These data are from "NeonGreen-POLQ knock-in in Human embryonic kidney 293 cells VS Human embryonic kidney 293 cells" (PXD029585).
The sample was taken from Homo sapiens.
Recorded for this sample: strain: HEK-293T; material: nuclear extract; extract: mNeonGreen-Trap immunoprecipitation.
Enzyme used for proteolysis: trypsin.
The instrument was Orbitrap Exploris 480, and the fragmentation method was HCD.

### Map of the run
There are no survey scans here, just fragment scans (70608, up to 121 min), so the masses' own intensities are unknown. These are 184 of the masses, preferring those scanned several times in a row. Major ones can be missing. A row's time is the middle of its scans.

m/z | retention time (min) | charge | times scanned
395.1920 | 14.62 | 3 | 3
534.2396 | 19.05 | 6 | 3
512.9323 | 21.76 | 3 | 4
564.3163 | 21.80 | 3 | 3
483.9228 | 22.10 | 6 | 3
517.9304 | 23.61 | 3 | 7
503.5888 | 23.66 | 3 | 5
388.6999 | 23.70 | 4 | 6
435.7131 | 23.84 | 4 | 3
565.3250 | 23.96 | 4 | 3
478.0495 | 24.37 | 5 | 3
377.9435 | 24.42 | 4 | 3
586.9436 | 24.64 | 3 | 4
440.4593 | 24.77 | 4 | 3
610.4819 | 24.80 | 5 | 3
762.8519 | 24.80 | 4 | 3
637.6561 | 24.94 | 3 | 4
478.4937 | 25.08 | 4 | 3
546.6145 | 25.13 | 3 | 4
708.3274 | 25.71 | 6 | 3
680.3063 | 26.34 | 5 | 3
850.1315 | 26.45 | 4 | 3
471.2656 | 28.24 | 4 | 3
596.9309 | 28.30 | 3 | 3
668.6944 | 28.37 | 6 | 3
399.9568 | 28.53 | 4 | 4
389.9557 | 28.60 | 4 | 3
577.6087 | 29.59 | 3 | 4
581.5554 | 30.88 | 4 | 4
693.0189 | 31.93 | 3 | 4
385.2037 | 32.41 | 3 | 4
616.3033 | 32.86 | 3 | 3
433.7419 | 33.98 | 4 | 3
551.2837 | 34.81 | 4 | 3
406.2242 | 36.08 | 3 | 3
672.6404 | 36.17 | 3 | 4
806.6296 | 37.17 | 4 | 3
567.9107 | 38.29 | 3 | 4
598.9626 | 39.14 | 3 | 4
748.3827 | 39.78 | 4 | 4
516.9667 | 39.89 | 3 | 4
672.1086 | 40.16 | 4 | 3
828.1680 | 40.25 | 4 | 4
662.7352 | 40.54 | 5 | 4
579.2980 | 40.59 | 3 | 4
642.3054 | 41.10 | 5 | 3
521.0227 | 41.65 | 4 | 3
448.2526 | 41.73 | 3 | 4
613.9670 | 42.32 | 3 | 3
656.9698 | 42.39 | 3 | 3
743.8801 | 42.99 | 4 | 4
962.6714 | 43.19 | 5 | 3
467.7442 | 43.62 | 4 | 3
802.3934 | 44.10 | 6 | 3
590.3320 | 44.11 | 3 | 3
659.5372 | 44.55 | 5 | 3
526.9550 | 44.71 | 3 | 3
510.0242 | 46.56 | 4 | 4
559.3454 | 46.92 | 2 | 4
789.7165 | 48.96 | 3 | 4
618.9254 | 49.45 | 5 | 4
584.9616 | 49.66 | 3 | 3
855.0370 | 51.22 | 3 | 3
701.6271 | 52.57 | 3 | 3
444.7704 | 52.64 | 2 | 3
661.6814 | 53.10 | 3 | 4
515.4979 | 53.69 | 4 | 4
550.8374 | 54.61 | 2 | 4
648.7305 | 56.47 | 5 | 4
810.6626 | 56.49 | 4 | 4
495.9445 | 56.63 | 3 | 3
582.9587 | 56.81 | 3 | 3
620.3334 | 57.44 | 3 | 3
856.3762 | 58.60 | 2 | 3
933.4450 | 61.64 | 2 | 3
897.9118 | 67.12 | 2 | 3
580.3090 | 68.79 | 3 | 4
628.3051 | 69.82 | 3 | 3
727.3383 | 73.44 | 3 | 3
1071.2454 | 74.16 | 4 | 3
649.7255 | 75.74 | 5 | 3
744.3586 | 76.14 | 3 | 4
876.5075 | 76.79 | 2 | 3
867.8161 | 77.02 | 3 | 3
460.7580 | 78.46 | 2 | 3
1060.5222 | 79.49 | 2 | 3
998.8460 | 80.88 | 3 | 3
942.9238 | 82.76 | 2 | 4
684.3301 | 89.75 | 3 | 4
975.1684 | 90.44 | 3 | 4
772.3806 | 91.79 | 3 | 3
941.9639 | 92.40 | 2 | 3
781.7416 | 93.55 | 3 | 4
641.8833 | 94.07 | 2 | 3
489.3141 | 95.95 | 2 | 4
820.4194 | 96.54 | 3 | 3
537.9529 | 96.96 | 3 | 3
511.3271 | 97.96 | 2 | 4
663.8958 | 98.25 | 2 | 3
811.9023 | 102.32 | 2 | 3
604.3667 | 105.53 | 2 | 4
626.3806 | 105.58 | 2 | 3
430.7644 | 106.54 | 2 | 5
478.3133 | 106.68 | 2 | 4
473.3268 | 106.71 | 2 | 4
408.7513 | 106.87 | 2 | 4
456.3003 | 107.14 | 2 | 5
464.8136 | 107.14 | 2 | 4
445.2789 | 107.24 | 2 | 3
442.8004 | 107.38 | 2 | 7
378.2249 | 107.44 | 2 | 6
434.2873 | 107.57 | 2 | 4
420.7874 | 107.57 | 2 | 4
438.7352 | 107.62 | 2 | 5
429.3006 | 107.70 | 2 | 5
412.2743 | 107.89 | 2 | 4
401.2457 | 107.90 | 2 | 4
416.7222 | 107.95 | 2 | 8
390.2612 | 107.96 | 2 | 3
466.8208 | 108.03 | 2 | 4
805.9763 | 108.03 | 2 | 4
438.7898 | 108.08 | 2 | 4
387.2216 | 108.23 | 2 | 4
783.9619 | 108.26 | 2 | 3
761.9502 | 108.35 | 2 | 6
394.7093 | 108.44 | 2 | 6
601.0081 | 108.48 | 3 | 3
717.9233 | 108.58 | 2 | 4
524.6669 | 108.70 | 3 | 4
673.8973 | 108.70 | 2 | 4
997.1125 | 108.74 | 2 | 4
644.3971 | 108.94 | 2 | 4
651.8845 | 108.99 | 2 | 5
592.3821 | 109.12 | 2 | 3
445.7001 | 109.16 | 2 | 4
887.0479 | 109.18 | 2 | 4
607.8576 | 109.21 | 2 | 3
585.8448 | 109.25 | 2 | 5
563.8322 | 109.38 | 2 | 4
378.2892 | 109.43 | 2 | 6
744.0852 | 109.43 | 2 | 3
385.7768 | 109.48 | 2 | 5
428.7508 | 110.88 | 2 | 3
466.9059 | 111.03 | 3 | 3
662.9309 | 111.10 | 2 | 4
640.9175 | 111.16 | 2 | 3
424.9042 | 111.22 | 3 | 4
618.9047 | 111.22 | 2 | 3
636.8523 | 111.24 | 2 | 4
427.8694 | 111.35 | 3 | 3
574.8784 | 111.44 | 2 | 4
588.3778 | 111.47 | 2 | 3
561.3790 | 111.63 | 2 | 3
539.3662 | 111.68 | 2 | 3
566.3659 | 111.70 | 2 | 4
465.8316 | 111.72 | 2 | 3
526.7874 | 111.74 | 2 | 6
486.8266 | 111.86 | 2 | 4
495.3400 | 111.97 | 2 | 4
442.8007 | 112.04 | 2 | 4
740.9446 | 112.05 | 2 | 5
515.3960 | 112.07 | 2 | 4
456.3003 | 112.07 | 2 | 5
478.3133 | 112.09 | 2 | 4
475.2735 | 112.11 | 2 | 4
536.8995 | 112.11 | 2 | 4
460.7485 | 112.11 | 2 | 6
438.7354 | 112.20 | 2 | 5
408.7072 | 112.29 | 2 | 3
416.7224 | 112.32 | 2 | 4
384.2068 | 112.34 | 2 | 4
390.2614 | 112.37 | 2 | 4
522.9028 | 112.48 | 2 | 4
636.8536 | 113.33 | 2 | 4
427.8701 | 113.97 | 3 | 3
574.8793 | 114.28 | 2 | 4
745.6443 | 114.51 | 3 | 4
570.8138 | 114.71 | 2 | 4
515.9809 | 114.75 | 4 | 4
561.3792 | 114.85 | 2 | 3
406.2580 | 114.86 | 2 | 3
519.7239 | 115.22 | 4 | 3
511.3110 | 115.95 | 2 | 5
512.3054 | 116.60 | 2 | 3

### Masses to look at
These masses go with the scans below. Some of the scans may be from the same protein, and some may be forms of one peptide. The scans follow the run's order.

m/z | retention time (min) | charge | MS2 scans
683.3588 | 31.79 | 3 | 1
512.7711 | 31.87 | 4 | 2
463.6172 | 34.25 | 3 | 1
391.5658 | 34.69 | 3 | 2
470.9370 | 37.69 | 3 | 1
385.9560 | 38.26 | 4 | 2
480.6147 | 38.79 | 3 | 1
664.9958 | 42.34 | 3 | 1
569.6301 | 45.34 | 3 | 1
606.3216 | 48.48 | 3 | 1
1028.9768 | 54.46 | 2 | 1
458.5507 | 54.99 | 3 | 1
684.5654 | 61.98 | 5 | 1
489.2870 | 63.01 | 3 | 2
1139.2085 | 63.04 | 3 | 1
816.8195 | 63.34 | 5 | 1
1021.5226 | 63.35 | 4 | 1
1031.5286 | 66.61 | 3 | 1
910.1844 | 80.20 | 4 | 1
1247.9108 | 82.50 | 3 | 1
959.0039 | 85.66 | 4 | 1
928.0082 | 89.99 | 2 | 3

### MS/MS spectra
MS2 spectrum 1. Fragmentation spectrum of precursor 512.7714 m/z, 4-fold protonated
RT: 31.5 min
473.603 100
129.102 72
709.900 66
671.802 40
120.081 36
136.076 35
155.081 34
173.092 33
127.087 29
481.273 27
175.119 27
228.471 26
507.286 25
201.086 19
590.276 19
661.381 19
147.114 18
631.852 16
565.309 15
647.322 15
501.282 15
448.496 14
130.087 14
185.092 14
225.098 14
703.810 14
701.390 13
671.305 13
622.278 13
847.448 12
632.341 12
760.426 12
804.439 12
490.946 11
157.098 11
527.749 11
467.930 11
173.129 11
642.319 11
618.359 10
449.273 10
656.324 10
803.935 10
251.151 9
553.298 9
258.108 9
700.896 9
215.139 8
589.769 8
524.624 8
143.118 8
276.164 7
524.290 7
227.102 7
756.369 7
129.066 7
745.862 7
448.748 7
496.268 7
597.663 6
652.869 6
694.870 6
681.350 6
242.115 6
Candidate peptides:
#1 AEGPSSTPSSAAGPRPPRLGR 0.90
Source protein: Zinc finger protein 580 (ZNF580, Q9UK33)
Peak annotations:
ion	m/z
y1	175.119
y13++	661.381
y14++	709.900
y14+++	473.603
y15++	760.426
y15+++	507.286
y16++	803.935
y17++	847.448
y17+++	565.309
y18+++	597.663
y18++++	448.496
b2	201.086
b3	258.108
y13-NH3++	652.869
y14-H2O++	700.896
y14-NH3++	701.390
a2	173.092
internal-GPS	242.115
y18++++ M+1	448.748
y16++ M+1	804.439

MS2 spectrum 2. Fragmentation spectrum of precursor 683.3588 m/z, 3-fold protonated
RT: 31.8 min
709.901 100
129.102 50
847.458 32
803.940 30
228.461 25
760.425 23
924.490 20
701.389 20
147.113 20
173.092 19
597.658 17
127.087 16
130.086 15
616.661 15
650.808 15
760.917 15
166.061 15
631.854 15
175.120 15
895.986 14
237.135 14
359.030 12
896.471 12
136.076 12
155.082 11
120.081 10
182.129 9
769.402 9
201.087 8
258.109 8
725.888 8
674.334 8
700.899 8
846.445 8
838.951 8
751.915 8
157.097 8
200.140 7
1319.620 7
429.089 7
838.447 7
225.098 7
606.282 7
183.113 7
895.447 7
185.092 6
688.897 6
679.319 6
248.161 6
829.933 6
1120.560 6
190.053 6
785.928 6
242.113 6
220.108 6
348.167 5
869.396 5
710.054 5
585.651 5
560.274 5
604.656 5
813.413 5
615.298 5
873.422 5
Same neutral mass as scan 1, at another charge and at about the same time. Recurring here: scan 1's b2, b3, y1, y14++, y15++, y16++, y17++ and y18+++.
Candidate peptides:
#1 AEGPSSTPSSAAGPRPPRLGR 0.90
Source protein: Zinc finger protein 580 (ZNF580, Q9UK33)
Peak annotations:
ion	m/z
y1	175.120
y14++	709.901
y15++	760.425
y16++	803.940
y17++	847.458
y18++	895.986
y18+++	597.658
y19++	924.490
b2	201.087
b3	258.109
y14-H2O++	700.899
y14-NH3++	701.389
y15-NH3++	751.915
y17-H2O++	838.447
y17-NH3++	838.951
a2	173.092
internal-GPS	242.113

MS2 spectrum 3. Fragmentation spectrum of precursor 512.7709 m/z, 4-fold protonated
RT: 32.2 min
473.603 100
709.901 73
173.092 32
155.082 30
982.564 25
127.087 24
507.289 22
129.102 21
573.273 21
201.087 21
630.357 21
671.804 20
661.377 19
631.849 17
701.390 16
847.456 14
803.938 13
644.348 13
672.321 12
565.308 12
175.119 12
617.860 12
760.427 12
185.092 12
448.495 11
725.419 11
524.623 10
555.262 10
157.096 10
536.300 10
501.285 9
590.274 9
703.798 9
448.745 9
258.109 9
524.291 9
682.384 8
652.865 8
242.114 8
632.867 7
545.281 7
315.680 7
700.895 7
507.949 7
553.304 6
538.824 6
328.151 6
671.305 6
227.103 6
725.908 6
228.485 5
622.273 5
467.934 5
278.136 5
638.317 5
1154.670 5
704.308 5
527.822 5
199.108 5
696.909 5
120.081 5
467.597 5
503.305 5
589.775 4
The same neutral mass as scan 2, at another charge and at about the same time. Recurring here: scan 2's b2, b3, y1, y14++, y15++, y16++ and y17++.
Candidate peptides:
#1 AEGPSSTPSSAAGPRPPRLGR 0.99
Source protein: Zinc finger protein 580 (ZNF580, Q9UK33)
Peak annotations:
ion	m/z
y1	175.119
y9++	503.305
y10++	538.824
y12++	617.860
y13++	661.377
y14++	709.901
y14+++	473.603
y15++	760.427
y15+++	507.289
y16++	803.938
y16+++	536.300
y17++	847.456
y17+++	565.308
y18++++	448.495
b2	201.087
b3	258.109
y13-NH3++	652.865
y14-H2O++	700.895
y14-NH3++	701.390
a2	173.092
internal-GP-CO	127.087
internal-GP	155.082
internal-PS-CO	157.096
internal-PS	185.092
internal-TP	199.108
internal-GPS	242.114
y18++++ M+1	448.745

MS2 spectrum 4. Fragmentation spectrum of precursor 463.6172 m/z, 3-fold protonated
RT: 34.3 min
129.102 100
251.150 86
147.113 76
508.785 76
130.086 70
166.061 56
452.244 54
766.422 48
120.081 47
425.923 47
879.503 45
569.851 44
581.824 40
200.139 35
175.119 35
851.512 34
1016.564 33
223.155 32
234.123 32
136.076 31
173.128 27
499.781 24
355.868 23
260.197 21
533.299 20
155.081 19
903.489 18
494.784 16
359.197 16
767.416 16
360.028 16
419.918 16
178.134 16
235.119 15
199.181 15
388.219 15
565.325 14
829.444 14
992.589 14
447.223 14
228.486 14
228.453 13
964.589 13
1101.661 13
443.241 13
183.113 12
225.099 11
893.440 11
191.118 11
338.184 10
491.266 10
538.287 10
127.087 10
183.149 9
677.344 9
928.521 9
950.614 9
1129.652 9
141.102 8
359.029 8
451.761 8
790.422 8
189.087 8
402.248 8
Candidate peptides:
#1 LHSTPRPLNIIK 0.99
Source protein: Zinc finger transcription factor Trps1 (TRPS1, Q9UHF7)
Peak annotations:
ion	m/z
y1	147.113
y2	260.197
y8	950.614
y10++	569.851
y11+++	425.923
b2	251.150
b3	338.184
b8++	451.761
b9	1016.564
b9++	508.785
b10	1129.652
b10++	565.325
y1-H2O	129.102
y1-NH3	130.086
b9-H2O++	499.781
a2	223.155

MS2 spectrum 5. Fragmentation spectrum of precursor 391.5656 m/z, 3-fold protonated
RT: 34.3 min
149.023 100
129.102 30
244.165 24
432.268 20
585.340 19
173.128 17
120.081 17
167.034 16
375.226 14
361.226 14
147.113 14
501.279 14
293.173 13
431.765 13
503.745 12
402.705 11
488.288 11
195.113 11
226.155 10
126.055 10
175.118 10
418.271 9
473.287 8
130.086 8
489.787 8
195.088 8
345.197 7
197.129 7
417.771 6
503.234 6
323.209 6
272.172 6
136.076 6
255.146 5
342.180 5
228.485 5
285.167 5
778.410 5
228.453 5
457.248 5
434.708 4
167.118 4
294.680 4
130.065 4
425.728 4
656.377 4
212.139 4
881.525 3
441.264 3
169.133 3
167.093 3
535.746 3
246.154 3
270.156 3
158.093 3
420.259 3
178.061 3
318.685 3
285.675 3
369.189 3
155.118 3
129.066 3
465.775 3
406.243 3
Candidate peptides:
#1 PPPPKAPPFPK 0.99
Source protein: Zinc finger protein 580 (ZNF580, Q9UK33)
Peak annotations:
ion	m/z
y1	147.113
y2	244.165
y4	488.288
y5	585.340
y5++	293.173
y6	656.377
y8	881.525
y8++	441.264
b2	195.113
b6++	294.680
y1-H2O	129.102
y1-NH3	130.086
y2-H2O	226.155
b6-H2O++	285.675
a2	167.118
internal-PPK	323.209
internal-PPF	342.180
internal-PPPK	420.259
immonium F	120.081

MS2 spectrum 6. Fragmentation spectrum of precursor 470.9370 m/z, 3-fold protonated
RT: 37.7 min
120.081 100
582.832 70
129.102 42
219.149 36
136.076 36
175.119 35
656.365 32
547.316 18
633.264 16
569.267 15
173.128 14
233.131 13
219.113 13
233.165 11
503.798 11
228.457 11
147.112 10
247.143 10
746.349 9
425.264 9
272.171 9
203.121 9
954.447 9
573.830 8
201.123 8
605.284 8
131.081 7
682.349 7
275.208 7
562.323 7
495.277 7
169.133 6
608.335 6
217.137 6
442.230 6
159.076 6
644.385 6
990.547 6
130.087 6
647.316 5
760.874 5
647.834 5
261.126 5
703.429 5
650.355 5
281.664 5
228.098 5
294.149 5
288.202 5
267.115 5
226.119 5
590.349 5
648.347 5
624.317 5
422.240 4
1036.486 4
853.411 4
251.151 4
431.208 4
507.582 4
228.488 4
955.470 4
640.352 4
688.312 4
Candidate peptides:
#1 VFASPLRLQSHR 0.99
Source protein: Zinc finger protein 580 (ZNF580, Q9UK33)
Peak annotations:
ion	m/z
y1	175.119
y5	640.352
y8++	503.798
y9++	547.316
y10++	582.832
y11++	656.365
b2	247.143
y10-H2O++	573.830
a2	219.149
internal-AS-CO	131.081
internal-AS	159.076
internal-FA	219.113
immonium F	120.081

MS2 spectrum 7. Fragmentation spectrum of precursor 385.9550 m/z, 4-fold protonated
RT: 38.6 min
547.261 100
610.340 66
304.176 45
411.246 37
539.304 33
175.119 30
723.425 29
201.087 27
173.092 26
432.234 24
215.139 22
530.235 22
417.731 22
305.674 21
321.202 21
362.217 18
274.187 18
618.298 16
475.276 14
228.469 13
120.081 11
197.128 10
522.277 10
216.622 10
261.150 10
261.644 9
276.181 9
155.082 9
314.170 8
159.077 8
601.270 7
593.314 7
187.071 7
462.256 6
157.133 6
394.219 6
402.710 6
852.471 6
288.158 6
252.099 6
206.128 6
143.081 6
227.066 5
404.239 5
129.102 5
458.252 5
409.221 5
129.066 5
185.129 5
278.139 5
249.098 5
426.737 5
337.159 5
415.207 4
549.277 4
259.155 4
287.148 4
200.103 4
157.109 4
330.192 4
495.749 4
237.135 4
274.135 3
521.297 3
Candidate peptides:
#1 RFQDAAELAQHVR 0.99
Source protein: Zinc finger protein 580 (ZNF580, Q9UK33)
Peak annotations:
ion	m/z
y1	175.119
y2	274.187
y3	411.246
y3++	206.128
y4	539.304
y5	610.340
y5++	305.674
y6	723.425
y6++	362.217
y7	852.471
y7++	426.737
y8++	462.256
b2	304.176
b3	432.234
b3++	216.622
b4	547.261
b4++	274.135
b5	618.298
y1-H2O	157.109
y3-NH3	394.219
y4-H2O	521.297
y4-NH3	522.277
y4-NH3++	261.644
y5-NH3	593.314
y7-H2O++	417.731
b2-NH3	287.148
b3-NH3	415.207
b4-NH3	530.235
b5-NH3	601.270
a2	276.181
a3	404.239
internal-AA	143.081
internal-LA-CO	157.133
internal-DA-CO	159.077
internal-AE-CO	173.092
internal-LA	185.129
internal-DA	187.071
internal-AQ	200.103
internal-AE	201.087
internal-HV	237.135
internal-AEL	314.170
internal-AQH	337.159
immonium F	120.081

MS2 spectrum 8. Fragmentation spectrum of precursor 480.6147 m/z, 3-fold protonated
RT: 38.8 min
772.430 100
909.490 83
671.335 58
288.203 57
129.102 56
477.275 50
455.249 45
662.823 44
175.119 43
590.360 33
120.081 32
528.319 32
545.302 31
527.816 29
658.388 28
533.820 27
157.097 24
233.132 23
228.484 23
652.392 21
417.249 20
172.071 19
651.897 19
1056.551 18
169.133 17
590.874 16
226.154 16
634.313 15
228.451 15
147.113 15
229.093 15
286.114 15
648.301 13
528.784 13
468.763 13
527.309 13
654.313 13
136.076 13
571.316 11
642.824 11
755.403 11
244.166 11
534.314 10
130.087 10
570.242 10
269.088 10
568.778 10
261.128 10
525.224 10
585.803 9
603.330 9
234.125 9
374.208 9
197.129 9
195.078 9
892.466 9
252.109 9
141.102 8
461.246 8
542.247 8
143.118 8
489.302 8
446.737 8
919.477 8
Candidate peptides:
#1 M(ox)LLLPPRPPHPR 0.90
Source protein: Zinc finger protein 580 (ZNF580, Q9UK33)
Peak annotations:
ion	m/z
y1	175.119
y5	603.330
y8++	477.275
y9++	533.820
y10++	590.360
b2	261.128
b3	374.208
y8-NH3++	468.763
b2-CH4SO	197.129
a2	233.132

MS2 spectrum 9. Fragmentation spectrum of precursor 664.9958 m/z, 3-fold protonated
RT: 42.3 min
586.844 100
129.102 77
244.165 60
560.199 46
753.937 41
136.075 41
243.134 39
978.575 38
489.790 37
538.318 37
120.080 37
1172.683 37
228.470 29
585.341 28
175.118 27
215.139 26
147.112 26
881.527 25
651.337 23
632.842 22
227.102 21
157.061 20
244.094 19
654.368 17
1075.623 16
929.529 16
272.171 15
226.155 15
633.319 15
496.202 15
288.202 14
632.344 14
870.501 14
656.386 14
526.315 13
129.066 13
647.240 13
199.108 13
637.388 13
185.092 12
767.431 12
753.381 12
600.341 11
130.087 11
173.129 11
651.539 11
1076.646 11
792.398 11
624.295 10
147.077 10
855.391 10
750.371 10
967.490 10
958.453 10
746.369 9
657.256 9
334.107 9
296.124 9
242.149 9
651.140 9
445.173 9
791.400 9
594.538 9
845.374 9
Relative to scan 5, the neutral mass is about 820.29 Da heavier. Recurring here: scan 5's y1, y2, y5, y6 and y8.
Candidate peptides:
#1 SSSPEAM(ox)DPPPPKAPPFPK 0.99
Source protein: Zinc finger protein 580 (ZNF580, Q9UK33)
Peak annotations:
ion	m/z
y1	147.112
y2	244.165
y5	585.341
y6	656.386
y8	881.527
y9	978.575
y9++	489.790
y10	1075.623
y10++	538.318
y11	1172.683
y11++	586.844
y14++	753.381
y1-H2O	129.102
y1-NH3	130.087
y2-H2O	226.155
y7-NH3	767.431
b2-H2O	157.061
b3-H2O	244.094
a2	147.077
internal-SP	185.092
internal-PE-CO	199.108
internal-PE	227.102
internal-AM(ox)D	334.107
internal-PEAM(ox)	445.173
internal-PEAM(ox)D	560.199
internal-PEAM(ox)DP	657.256
immonium F	120.080

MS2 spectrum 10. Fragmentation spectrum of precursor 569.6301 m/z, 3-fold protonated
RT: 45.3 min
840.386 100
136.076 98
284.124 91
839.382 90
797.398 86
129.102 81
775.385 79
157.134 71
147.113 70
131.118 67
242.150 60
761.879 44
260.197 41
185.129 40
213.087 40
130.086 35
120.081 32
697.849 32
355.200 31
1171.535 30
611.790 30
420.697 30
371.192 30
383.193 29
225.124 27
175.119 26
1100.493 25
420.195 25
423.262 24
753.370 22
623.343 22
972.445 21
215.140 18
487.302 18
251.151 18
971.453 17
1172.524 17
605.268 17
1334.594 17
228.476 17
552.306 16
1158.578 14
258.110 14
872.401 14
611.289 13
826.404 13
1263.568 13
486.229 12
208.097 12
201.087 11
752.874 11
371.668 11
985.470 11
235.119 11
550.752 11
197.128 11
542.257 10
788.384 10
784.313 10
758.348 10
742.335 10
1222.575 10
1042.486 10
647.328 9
Candidate peptides:
#1 IAQTARDDNVAEYLK 0.99
Source protein: Transmembrane and coiled-coil domains protein 1 (TMCC1, O94876)
Peak annotations:
ion	m/z
y1	147.113
y2	260.197
y3	423.262
y4	552.306
y5	623.343
y11++	647.328
y12++	697.849
y13++	761.879
y14++	797.398
b2	185.129
b9	985.470
y1-H2O	129.102
y1-NH3	130.086
y13-H2O++	752.874
y13-NH3++	753.370
a2	157.134
immonium Y	136.076
Probably co-isolated: LQELPDAVPHGEM(ox)PR (3+), giving y1 175.119, b2 242.150, b3 371.192, y5 605.268, y6 742.335, y7 839.382

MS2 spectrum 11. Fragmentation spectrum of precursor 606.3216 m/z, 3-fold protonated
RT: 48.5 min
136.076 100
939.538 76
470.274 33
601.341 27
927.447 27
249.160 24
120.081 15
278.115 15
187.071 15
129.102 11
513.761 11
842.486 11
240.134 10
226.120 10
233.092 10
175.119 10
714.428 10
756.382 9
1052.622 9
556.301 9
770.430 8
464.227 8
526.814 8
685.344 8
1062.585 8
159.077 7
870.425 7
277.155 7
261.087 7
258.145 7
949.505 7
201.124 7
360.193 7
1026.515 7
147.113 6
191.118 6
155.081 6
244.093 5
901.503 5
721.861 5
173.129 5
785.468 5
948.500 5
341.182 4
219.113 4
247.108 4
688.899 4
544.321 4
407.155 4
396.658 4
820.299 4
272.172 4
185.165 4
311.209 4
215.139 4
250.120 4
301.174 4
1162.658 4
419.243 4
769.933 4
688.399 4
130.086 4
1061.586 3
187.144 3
Candidate peptides:
#1 YNETGSILPGAIGGSKPR 0.99
Source protein: Paired box protein Pax-9 (PAX9, P55771) (or a close relative)
Peak annotations:
ion	m/z
y1	175.119
y2	272.172
y5	544.321
y6	601.341
y6++	301.174
y7	714.428
y8	785.468
y9	842.486
y10	939.538
y10++	470.274
y11	1052.622
y11++	526.814
y16++	770.430
b2	278.115
b3	407.155
b2-NH3	261.087
a2	250.120
internal-PG	155.081
internal-TG	159.077
internal-SI-CO	173.129
internal-SI	201.124
internal-PGA	226.120
internal-GSI-H2O	240.134
internal-NE	244.093
internal-GSI	258.145
immonium Y	136.076

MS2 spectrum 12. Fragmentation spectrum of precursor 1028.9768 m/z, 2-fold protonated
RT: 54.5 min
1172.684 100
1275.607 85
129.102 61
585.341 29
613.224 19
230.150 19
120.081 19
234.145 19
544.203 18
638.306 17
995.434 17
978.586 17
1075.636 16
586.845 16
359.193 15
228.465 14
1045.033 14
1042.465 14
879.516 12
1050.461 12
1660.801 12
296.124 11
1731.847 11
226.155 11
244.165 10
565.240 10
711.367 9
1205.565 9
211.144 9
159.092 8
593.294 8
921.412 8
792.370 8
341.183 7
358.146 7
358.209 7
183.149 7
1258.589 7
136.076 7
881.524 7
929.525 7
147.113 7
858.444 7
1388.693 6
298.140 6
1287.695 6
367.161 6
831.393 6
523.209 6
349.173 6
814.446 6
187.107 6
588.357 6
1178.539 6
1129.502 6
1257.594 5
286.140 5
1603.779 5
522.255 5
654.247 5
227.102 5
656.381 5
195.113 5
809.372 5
Compared with scan 9, this peptide measures about 63.97 Da heavier. The peaks in common include scan 9's y2, y5, y6, y8, y9, y10, y11 and y11++.
Candidate peptides:
#1 S(ph)SSPEAMDPPPPKAPPFPK 0.50
#2 SSS(ph)PEAMDPPPPKAPPFPK 0.35
#3 SS(ph)SPEAMDPPPPKAPPFPK 0.10
Source protein: Zinc finger protein 580 (ZNF580, Q9UK33)
Peak annotations, assuming the first:
ion	m/z
y1	147.113
y2	244.165
y5	585.341
y6	656.381
y8	881.524
y9	978.586
y10	1075.636
y11	1172.684
y11++	586.845
y16++	858.444
y1-H2O	129.102
y2-H2O	226.155
internal-PEA	298.140
immonium F	120.081

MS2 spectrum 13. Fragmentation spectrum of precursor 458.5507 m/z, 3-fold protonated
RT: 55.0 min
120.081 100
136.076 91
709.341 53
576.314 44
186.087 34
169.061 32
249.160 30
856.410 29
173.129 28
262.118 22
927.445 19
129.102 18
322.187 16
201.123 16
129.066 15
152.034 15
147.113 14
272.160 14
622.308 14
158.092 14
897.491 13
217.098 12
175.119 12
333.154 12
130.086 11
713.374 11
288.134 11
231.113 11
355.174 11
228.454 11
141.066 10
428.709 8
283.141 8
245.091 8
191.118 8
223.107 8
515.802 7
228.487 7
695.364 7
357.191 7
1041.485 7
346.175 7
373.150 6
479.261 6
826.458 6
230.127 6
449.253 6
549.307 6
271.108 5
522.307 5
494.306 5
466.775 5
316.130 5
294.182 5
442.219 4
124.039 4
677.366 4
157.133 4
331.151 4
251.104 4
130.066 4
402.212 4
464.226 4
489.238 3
Candidate peptides:
#1 GQFNAFSYHFR 0.99
Source protein: Peroxidasin homolog (PXDN, Q92626)
Peak annotations:
ion	m/z
y1	175.119
y2	322.187
y3++	230.127
y4	622.308
y5	709.341
y5++	355.174
y6	856.410
y6++	428.709
y7	927.445
y7++	464.226
y8	1041.485
b2	186.087
b3	333.154
y3-NH3	442.219
b2-NH3	169.061
b3-NH3	316.130
a2	158.092
internal-SY-CO	223.107
internal-SY	251.104
internal-FN	262.118
immonium F	120.081
immonium Y	136.076
Probably co-isolated: LYSLALHPNAFK (3+), giving y1 147.113, y2 294.182, y4 479.261, y5 576.314, y6 713.374, y7 826.458, y8 897.491

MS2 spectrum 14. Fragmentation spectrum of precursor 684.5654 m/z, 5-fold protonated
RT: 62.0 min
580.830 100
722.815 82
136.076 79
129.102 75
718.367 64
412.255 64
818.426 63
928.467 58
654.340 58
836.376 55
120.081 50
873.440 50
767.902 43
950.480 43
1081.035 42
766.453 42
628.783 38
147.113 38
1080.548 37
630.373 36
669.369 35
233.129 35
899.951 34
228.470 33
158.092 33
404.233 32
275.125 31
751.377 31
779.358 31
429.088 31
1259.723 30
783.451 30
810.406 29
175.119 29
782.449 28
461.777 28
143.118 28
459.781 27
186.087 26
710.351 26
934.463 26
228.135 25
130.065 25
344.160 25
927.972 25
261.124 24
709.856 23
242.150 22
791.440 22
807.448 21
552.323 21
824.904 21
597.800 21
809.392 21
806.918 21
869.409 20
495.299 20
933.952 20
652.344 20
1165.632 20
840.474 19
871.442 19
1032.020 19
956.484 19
Candidate peptides:
#1 LGRHLLIDANGVPYTYTVQLEEEPRGPPQR 0.99
Source protein: Zinc finger protein 580 (ZNF580, Q9UK33)
Peak annotations:
ion	m/z
y1	175.119
y7++	404.233
y10++	597.800
y11++	654.340
y12++	718.367
y13++	767.902
y14++	818.426
y15++	899.951
y16++	950.480
y17++	1032.020
y18++	1080.548
b8++	459.781
b9++	495.299
b10++	552.323
b11++	580.830
b12	1259.723
b12++	630.373
b23+++	871.442
y1-NH3	158.092
y12-NH3++	709.856
a2	143.118
immonium Y	136.076
y12-NH3++ M+1	710.351

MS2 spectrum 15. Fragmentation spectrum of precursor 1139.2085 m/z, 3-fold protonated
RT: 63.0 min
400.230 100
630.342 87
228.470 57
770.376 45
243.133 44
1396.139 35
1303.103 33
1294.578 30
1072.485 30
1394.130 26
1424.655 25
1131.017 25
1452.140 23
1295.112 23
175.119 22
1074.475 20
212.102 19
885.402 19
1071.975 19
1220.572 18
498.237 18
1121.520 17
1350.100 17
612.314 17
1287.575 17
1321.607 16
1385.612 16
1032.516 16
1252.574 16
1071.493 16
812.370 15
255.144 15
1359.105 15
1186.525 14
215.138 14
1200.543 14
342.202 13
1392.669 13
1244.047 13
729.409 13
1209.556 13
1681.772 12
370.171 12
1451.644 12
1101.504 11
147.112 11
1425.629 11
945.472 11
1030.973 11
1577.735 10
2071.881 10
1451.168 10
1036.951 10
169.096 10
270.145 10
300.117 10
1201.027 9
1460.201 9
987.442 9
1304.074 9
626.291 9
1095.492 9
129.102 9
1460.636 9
Candidate peptides:
#1 LEVSSLAQTSSAVASSTDGSIHTDSVDGTPDPQR 0.99
Source protein: Transmembrane and coiled-coil domains protein 1 (TMCC1, O94876)
Peak annotations:
ion	m/z
y1	175.119
y3	400.230
y5	612.314
y7	770.376
y8	885.402
y10	1071.493
y11	1186.525
y12	1287.575
y13	1424.655
y16	1681.772
y20	2071.881
y21++	1071.975
y22++	1121.520
y24++	1200.543
y25++	1244.047
y26++	1294.578
y28++	1394.130
y33+++	1101.504
b2	243.133
b3	342.202
b30++	1451.168
y4-NH3	498.237
y27-NH3++	1350.100
y28-NH3++	1385.612
a2	215.138
y21++ M+1	1072.485
Probably co-isolated: GGPASQQWTSGVLSSGDHSGQATGMSSEVPSDALK (3+), giving y1 147.112, b3 212.102, b5 370.171, b7 626.291, y6 630.342, y7 729.409, b8 812.370, y10 1032.516, y12 1220.572, y14 1392.669, y16 1577.735

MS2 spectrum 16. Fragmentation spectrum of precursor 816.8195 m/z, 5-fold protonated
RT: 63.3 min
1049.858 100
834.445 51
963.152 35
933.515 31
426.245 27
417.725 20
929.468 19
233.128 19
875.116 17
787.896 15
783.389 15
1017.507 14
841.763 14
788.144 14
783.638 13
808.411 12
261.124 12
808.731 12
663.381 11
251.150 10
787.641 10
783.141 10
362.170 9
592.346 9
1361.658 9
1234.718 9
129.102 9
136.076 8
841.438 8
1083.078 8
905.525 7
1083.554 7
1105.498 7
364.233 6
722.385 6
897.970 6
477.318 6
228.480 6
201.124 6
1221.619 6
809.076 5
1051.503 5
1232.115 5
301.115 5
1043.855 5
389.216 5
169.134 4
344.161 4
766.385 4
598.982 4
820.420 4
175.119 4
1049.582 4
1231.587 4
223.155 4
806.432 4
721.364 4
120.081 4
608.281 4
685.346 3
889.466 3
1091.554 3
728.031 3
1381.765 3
Candidate peptides:
#1 HLLIDANGVPYTYTVQLEEEPRGPPQREAPPGEPGPR 0.99
Source protein: Zinc finger protein 580 (ZNF580, Q9UK33)
Peak annotations:
ion	m/z
y1	175.119
y4	426.245
y17++	897.970
y17+++	598.982
y20+++	728.031
y22+++	808.411
y23+++	841.438
y24+++	875.116
y25+++	929.468
y26+++	963.152
y27+++	1017.507
y28+++	1049.858
b2	251.150
b3	364.233
b4	477.318
b5	592.346
b6	663.381
b7++	389.216
b8	834.445
b8++	417.725
b9	933.515
y13-H2O++	685.346
y17-NH3++	889.466
b15-H2O++	820.420
a2	223.155
a9	905.525
internal-TV	201.124
internal-PY-CO	233.128
internal-PY	261.124
internal-DAN	301.115
internal-PYT-H2O	344.161
internal-PYT	362.170
immonium Y	136.076

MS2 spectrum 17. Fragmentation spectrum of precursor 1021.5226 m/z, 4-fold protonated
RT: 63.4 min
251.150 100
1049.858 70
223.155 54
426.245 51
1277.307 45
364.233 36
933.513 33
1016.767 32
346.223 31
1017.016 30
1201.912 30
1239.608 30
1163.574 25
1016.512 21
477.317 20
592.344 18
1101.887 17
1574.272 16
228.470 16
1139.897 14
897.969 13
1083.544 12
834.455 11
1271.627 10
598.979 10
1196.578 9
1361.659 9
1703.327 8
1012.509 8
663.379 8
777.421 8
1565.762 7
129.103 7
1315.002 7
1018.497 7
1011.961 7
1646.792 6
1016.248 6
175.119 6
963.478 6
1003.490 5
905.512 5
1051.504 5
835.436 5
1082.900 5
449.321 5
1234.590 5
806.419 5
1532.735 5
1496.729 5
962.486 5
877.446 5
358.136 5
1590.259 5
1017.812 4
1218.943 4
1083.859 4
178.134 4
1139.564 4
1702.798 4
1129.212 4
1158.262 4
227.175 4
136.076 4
Candidate peptides:
#1 HLLIDANGVPYTYTVQLEEEPRGPPQREAPPGEPGPR via the M+3 peak 0.90
Source protein: Zinc finger protein 580 (ZNF580, Q9UK33)
Peak annotations:
ion	m/z
y1	175.119
y4	426.245
y8	806.419
y9	877.446
y17++	897.969
y17+++	598.979
y18++	962.486
y28++	1574.272
y28+++	1049.858
y30+++	1101.887
y31+++	1139.897
y32+++	1163.574
y33+++	1201.912
y34+++	1239.608
y35+++	1277.307
y36+++	1315.002
b2	251.150
b3	364.233
b4	477.317
b5	592.344
b6	663.379
b7	777.421
b9	933.513
b33+++	1218.943
y19-NH3++	1018.497
y21-NH3++	1139.564
y28-NH3++	1565.762
b3-H2O	346.223
a2	223.155
a4	449.321
a9	905.512
p-NH3++++	1016.512
internal-LL	227.175
internal-DANG	358.136
immonium Y	136.076
p-NH3++++ M+1	1016.767
p-NH3++++ M+2	1017.016

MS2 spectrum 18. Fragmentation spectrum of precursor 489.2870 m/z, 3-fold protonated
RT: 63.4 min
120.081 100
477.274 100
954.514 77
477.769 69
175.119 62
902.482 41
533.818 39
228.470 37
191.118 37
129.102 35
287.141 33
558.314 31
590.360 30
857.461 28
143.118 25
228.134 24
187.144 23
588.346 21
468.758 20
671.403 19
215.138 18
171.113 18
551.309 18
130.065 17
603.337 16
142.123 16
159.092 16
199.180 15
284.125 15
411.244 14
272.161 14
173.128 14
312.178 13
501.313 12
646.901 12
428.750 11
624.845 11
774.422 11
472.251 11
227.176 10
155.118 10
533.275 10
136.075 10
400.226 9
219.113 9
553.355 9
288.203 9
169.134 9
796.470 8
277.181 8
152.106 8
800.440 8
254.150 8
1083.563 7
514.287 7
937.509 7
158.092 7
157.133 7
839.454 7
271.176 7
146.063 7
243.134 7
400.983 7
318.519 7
Compared with scan 8, this peptide measures about 26.02 Da heavier. Recurring here: that scan's y1, y5, y8++, y9++ and y10++. Moved by the same mass: that scan's b2 to 287.141, b3 to 400.226.
Candidate peptides:
#1 (ac)-MLLLPPRPPHPR 0.98
Source protein: Zinc finger protein 580 (ZNF580, Q9UK33)
Peak annotations:
ion	m/z
y1	175.119
y5	603.337
y7++	428.750
y8++	477.274
y9++	533.818
y10++	590.360
y11++	646.901
b2	287.141
b3	400.226
y1-NH3	158.092
y8-NH3++	468.758
a1	146.063

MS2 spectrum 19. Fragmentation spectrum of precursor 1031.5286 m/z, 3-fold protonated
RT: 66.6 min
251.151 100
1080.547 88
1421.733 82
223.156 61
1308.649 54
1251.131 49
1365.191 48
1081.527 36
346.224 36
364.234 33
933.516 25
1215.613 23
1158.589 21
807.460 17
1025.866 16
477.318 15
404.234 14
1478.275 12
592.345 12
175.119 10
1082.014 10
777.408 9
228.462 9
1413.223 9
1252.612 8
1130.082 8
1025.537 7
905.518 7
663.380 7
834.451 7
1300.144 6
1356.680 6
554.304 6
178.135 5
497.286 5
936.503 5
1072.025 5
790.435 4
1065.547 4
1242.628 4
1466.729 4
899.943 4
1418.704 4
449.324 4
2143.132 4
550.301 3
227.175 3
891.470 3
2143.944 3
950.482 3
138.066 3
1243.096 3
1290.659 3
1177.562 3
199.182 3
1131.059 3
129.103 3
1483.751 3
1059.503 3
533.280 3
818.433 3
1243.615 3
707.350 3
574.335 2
Against scan 14, this peptide measures about 326.23 Da lighter. Shared peaks include that scan's y1, y7++, y14++, y15++, y16++ and y18++. Moved by the same mass: scan 14's b12 to 933.516 (b9 here).
Candidate peptides:
#1 HLLIDANGVPYTYTVQLEEEPRGPPQR 0.99
Source protein: Zinc finger protein 580 (ZNF580, Q9UK33)
Peak annotations:
ion	m/z
y1	175.119
y4	497.286
y5	554.304
y7	807.460
y7++	404.234
y8	936.503
y9	1065.547
y9++	533.280
y14++	818.433
y15++	899.943
y16++	950.482
y18++	1080.547
y19++	1130.082
y20++	1158.589
y21++	1215.613
y22++	1251.131
y23++	1308.649
y24++	1365.191
y25++	1421.733
y26++	1478.275
b2	251.151
b3	364.234
b4	477.318
b5	592.345
b6	663.380
b8	834.451
b9	933.516
y7-NH3	790.435
y10-NH3	1177.562
y11-NH3	1290.659
y12-NH3	1418.704
y18-NH3++	1072.025
y22-NH3++	1242.628
y23-NH3++	1300.144
y24-NH3++	1356.680
y25-NH3++	1413.223
b3-H2O	346.224
b5-H2O	574.335
a2	223.156
a4	449.324
a9	905.518
p-H2O+++	1025.537
p-NH3+++	1025.866
internal-LL-CO	199.182
internal-LL	227.175

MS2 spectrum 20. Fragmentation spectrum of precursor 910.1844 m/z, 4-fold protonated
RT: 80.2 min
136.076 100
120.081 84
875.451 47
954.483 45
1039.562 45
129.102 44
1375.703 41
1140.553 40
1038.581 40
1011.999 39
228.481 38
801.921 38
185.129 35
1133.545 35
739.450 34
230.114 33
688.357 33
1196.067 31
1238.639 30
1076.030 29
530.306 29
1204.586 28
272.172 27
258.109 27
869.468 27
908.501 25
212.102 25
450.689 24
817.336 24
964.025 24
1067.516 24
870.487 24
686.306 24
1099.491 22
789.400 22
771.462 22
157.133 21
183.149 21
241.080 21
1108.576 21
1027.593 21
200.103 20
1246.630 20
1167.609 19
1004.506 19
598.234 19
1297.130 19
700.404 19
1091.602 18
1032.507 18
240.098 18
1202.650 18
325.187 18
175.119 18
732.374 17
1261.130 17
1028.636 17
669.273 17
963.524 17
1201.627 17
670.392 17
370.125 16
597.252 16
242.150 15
Candidate peptides:
#1 QEELDAMTQALQEQDSAFGAVHAQMHAAVGQLGR 0.99
Source protein: Protein PML (PML, P29590)
Peak annotations:
ion	m/z
y1	175.119
y5	530.306
y7	700.404
y8	771.462
y9	908.501
y10	1039.562
y11	1167.609
y12	1238.639
y13	1375.703
y13++	688.357
y16++	801.921
y17++	875.451
y19++	954.483
y20++	1011.999
y21++	1076.030
y22++	1140.553
y23++	1204.586
y24++	1261.130
b2	258.109
b6	686.306
b7	817.336
y21-NH3++	1067.516
y23-NH3++	1196.067
b2-H2O	240.098
b2-NH3	241.080
b3-NH3	370.125
b5-H2O	597.252
b5-NH3	598.234
b6-NH3	669.273
b10-H2O	1099.491
a2	230.114
internal-AL-CO	157.133
internal-AL	185.129
internal-QA	200.103
internal-LQ	242.150
immonium F	120.081

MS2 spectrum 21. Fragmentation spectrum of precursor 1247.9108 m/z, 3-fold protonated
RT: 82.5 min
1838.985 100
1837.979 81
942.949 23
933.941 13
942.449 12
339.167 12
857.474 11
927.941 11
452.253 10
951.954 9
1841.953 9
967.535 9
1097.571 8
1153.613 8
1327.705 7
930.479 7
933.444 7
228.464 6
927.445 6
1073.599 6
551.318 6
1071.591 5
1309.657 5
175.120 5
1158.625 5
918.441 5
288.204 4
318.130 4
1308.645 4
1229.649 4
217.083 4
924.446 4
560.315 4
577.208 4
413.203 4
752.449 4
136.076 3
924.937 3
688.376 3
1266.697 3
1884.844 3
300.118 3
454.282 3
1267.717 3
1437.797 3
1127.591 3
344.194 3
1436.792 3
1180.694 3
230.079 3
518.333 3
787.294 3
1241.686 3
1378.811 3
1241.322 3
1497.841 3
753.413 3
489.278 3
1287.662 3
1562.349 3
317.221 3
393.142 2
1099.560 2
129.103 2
Candidate peptides:
#1 TDTLGLSCGVGSGN(deam)CSNSSSSNFEGLLWSQGQLHGLK 0.30
#2 TDTLGLSCGVGSGNCSN(deam)SSSSNFEGLLWSQGQLHGLK 0.25
#3 TDTLGLSCGVGSGNCSNSSSSN(deam)FEGLLWSQGQLHGLK 0.25
#4 TDTLGLSCGVGSGNCSNSSSSNFEGLLWSQGQLHGLK via the M+1 peak 0.10
Source protein: Ribosomal biogenesis protein LAS1L (LAS1L, Q9Y4W2)
Peak annotations, assuming the first:
ion	m/z
y3	317.221
y4	454.282
y7	752.449
y9	967.535
y10	1153.613
y11	1266.697
y13	1436.792
b2	217.083
b3	318.130
y1-H2O	129.103
b3-H2O	300.118
b4-H2O	413.203
y13 M+1	1437.797

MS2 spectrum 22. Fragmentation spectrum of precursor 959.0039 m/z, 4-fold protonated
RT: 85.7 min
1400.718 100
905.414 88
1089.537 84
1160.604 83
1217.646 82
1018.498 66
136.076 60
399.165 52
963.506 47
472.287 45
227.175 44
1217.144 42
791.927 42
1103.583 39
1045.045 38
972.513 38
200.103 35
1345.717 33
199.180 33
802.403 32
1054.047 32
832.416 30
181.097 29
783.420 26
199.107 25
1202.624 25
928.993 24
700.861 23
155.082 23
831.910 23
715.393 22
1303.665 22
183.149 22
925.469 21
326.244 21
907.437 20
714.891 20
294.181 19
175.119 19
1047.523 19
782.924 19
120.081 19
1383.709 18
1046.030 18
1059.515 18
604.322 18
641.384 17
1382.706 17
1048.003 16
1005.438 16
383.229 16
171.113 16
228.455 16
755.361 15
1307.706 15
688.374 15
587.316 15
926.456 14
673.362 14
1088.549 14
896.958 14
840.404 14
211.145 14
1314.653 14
Candidate peptides:
#1 LLVVTDPRADHQPLTEASYVNLPTIALCNTDSPLR 0.99
Source protein: Small ribosomal subunit protein uS2 (RPSA, P08865) (or a close relative)
Peak annotations:
ion	m/z
y1	175.119
y4	472.287
y5	587.316
y6	688.374
y7	802.403
y8	905.414
y9	1018.498
y10	1089.537
y11	1202.624
y12	1303.665
y13	1400.718
y13++	700.861
b2	227.175
b3	326.244
b6	641.384
b11	1217.646
b12	1345.717
b12++	673.362
b17++	928.993
b18++	972.513
b19++	1054.047
b20++	1103.583
b21++	1160.604
b22++	1217.144
y13-H2O	1382.706
y13-NH3	1383.709
b18-H2O++	963.506
b19-H2O++	1045.045
a2	199.180
internal-PT-CO	171.113
internal-PT-H2O	181.097
internal-PL-CO	183.149
internal-PT	199.107
internal-PL	211.145
internal-PTIA	383.229
immonium Y	136.076

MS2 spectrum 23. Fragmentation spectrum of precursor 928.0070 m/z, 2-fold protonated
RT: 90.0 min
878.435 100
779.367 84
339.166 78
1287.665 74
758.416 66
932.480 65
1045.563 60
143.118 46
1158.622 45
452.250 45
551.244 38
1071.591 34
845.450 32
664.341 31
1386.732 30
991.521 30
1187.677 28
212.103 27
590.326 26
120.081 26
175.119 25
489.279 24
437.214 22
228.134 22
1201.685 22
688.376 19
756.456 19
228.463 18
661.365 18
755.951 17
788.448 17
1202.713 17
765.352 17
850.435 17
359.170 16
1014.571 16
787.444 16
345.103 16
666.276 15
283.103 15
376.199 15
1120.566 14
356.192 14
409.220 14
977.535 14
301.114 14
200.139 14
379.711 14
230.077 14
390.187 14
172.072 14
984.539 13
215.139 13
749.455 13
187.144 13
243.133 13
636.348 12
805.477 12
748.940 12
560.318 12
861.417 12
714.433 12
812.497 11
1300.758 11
Candidate peptides: none found

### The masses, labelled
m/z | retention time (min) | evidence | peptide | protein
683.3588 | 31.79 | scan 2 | AEGPSSTPSSAAGPRPPRLGR | ZNF580
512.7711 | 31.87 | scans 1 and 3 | AEGPSSTPSSAAGPRPPRLGR | ZNF580
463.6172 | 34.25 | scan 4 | LHSTPRPLNIIK | TRPS1
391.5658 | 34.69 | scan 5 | PPPPKAPPFPK | ZNF580
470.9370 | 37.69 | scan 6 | VFASPLRLQSHR | ZNF580
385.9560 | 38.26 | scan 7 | RFQDAAELAQHVR | ZNF580
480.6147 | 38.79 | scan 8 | M(ox)LLLPPRPPHPR | ZNF580
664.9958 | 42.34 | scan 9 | SSSPEAM(ox)DPPPPKAPPFPK | ZNF580
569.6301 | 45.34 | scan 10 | IAQTARDDNVAEYLK | TMCC1
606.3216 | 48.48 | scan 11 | YNETGSILPGAIGGSKPR | PAX9 (or a close relative)
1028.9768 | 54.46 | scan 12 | S(ph)SSPEAMDPPPPKAPPFPK (site uncertain) | ZNF580
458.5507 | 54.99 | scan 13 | GQFNAFSYHFR | PXDN
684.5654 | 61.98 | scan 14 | LGRHLLIDANGVPYTYTVQLEEEPRGPPQR | ZNF580
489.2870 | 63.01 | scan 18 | (ac)-MLLLPPRPPHPR | ZNF580
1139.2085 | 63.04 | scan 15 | LEVSSLAQTSSAVASSTDGSIHTDSVDGTPDPQR | TMCC1
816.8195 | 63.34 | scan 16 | HLLIDANGVPYTYTVQLEEEPRGPPQREAPPGEPGPR | ZNF580
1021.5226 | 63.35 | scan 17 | HLLIDANGVPYTYTVQLEEEPRGPPQREAPPGEPGPR via the M+3 peak | ZNF580
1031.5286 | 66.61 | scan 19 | HLLIDANGVPYTYTVQLEEEPRGPPQR | ZNF580
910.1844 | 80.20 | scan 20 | QEELDAMTQALQEQDSAFGAVHAQMHAAVGQLGR | PML
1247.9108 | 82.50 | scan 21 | TDTLGLSCGVGSGN(deam)CSNSSSSNFEGLLWSQGQLHGLK (uncertain) | LAS1L
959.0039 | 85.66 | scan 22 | LLVVTDPRADHQPLTEASYVNLPTIALCNTDSPLR | RPSA (or a close relative)
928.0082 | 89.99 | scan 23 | unlabelled | -

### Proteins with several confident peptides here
- Scans 1, 2, 3, 5, 6, 7, 8, 9, 12, 14, 16, 17, 18 and 19: 9 peptides of Zinc finger protein 580 (ZNF580, Q9UK33). These scans cover residues 1-89, 100-111 and 158-170 of its 172 residues.
- Scans 10 and 15: 2 peptides of Transmembrane and coiled-coil domains protein 1 (TMCC1, O94876). These scans cover residues 196-229 and 250-264 of its 653 residues.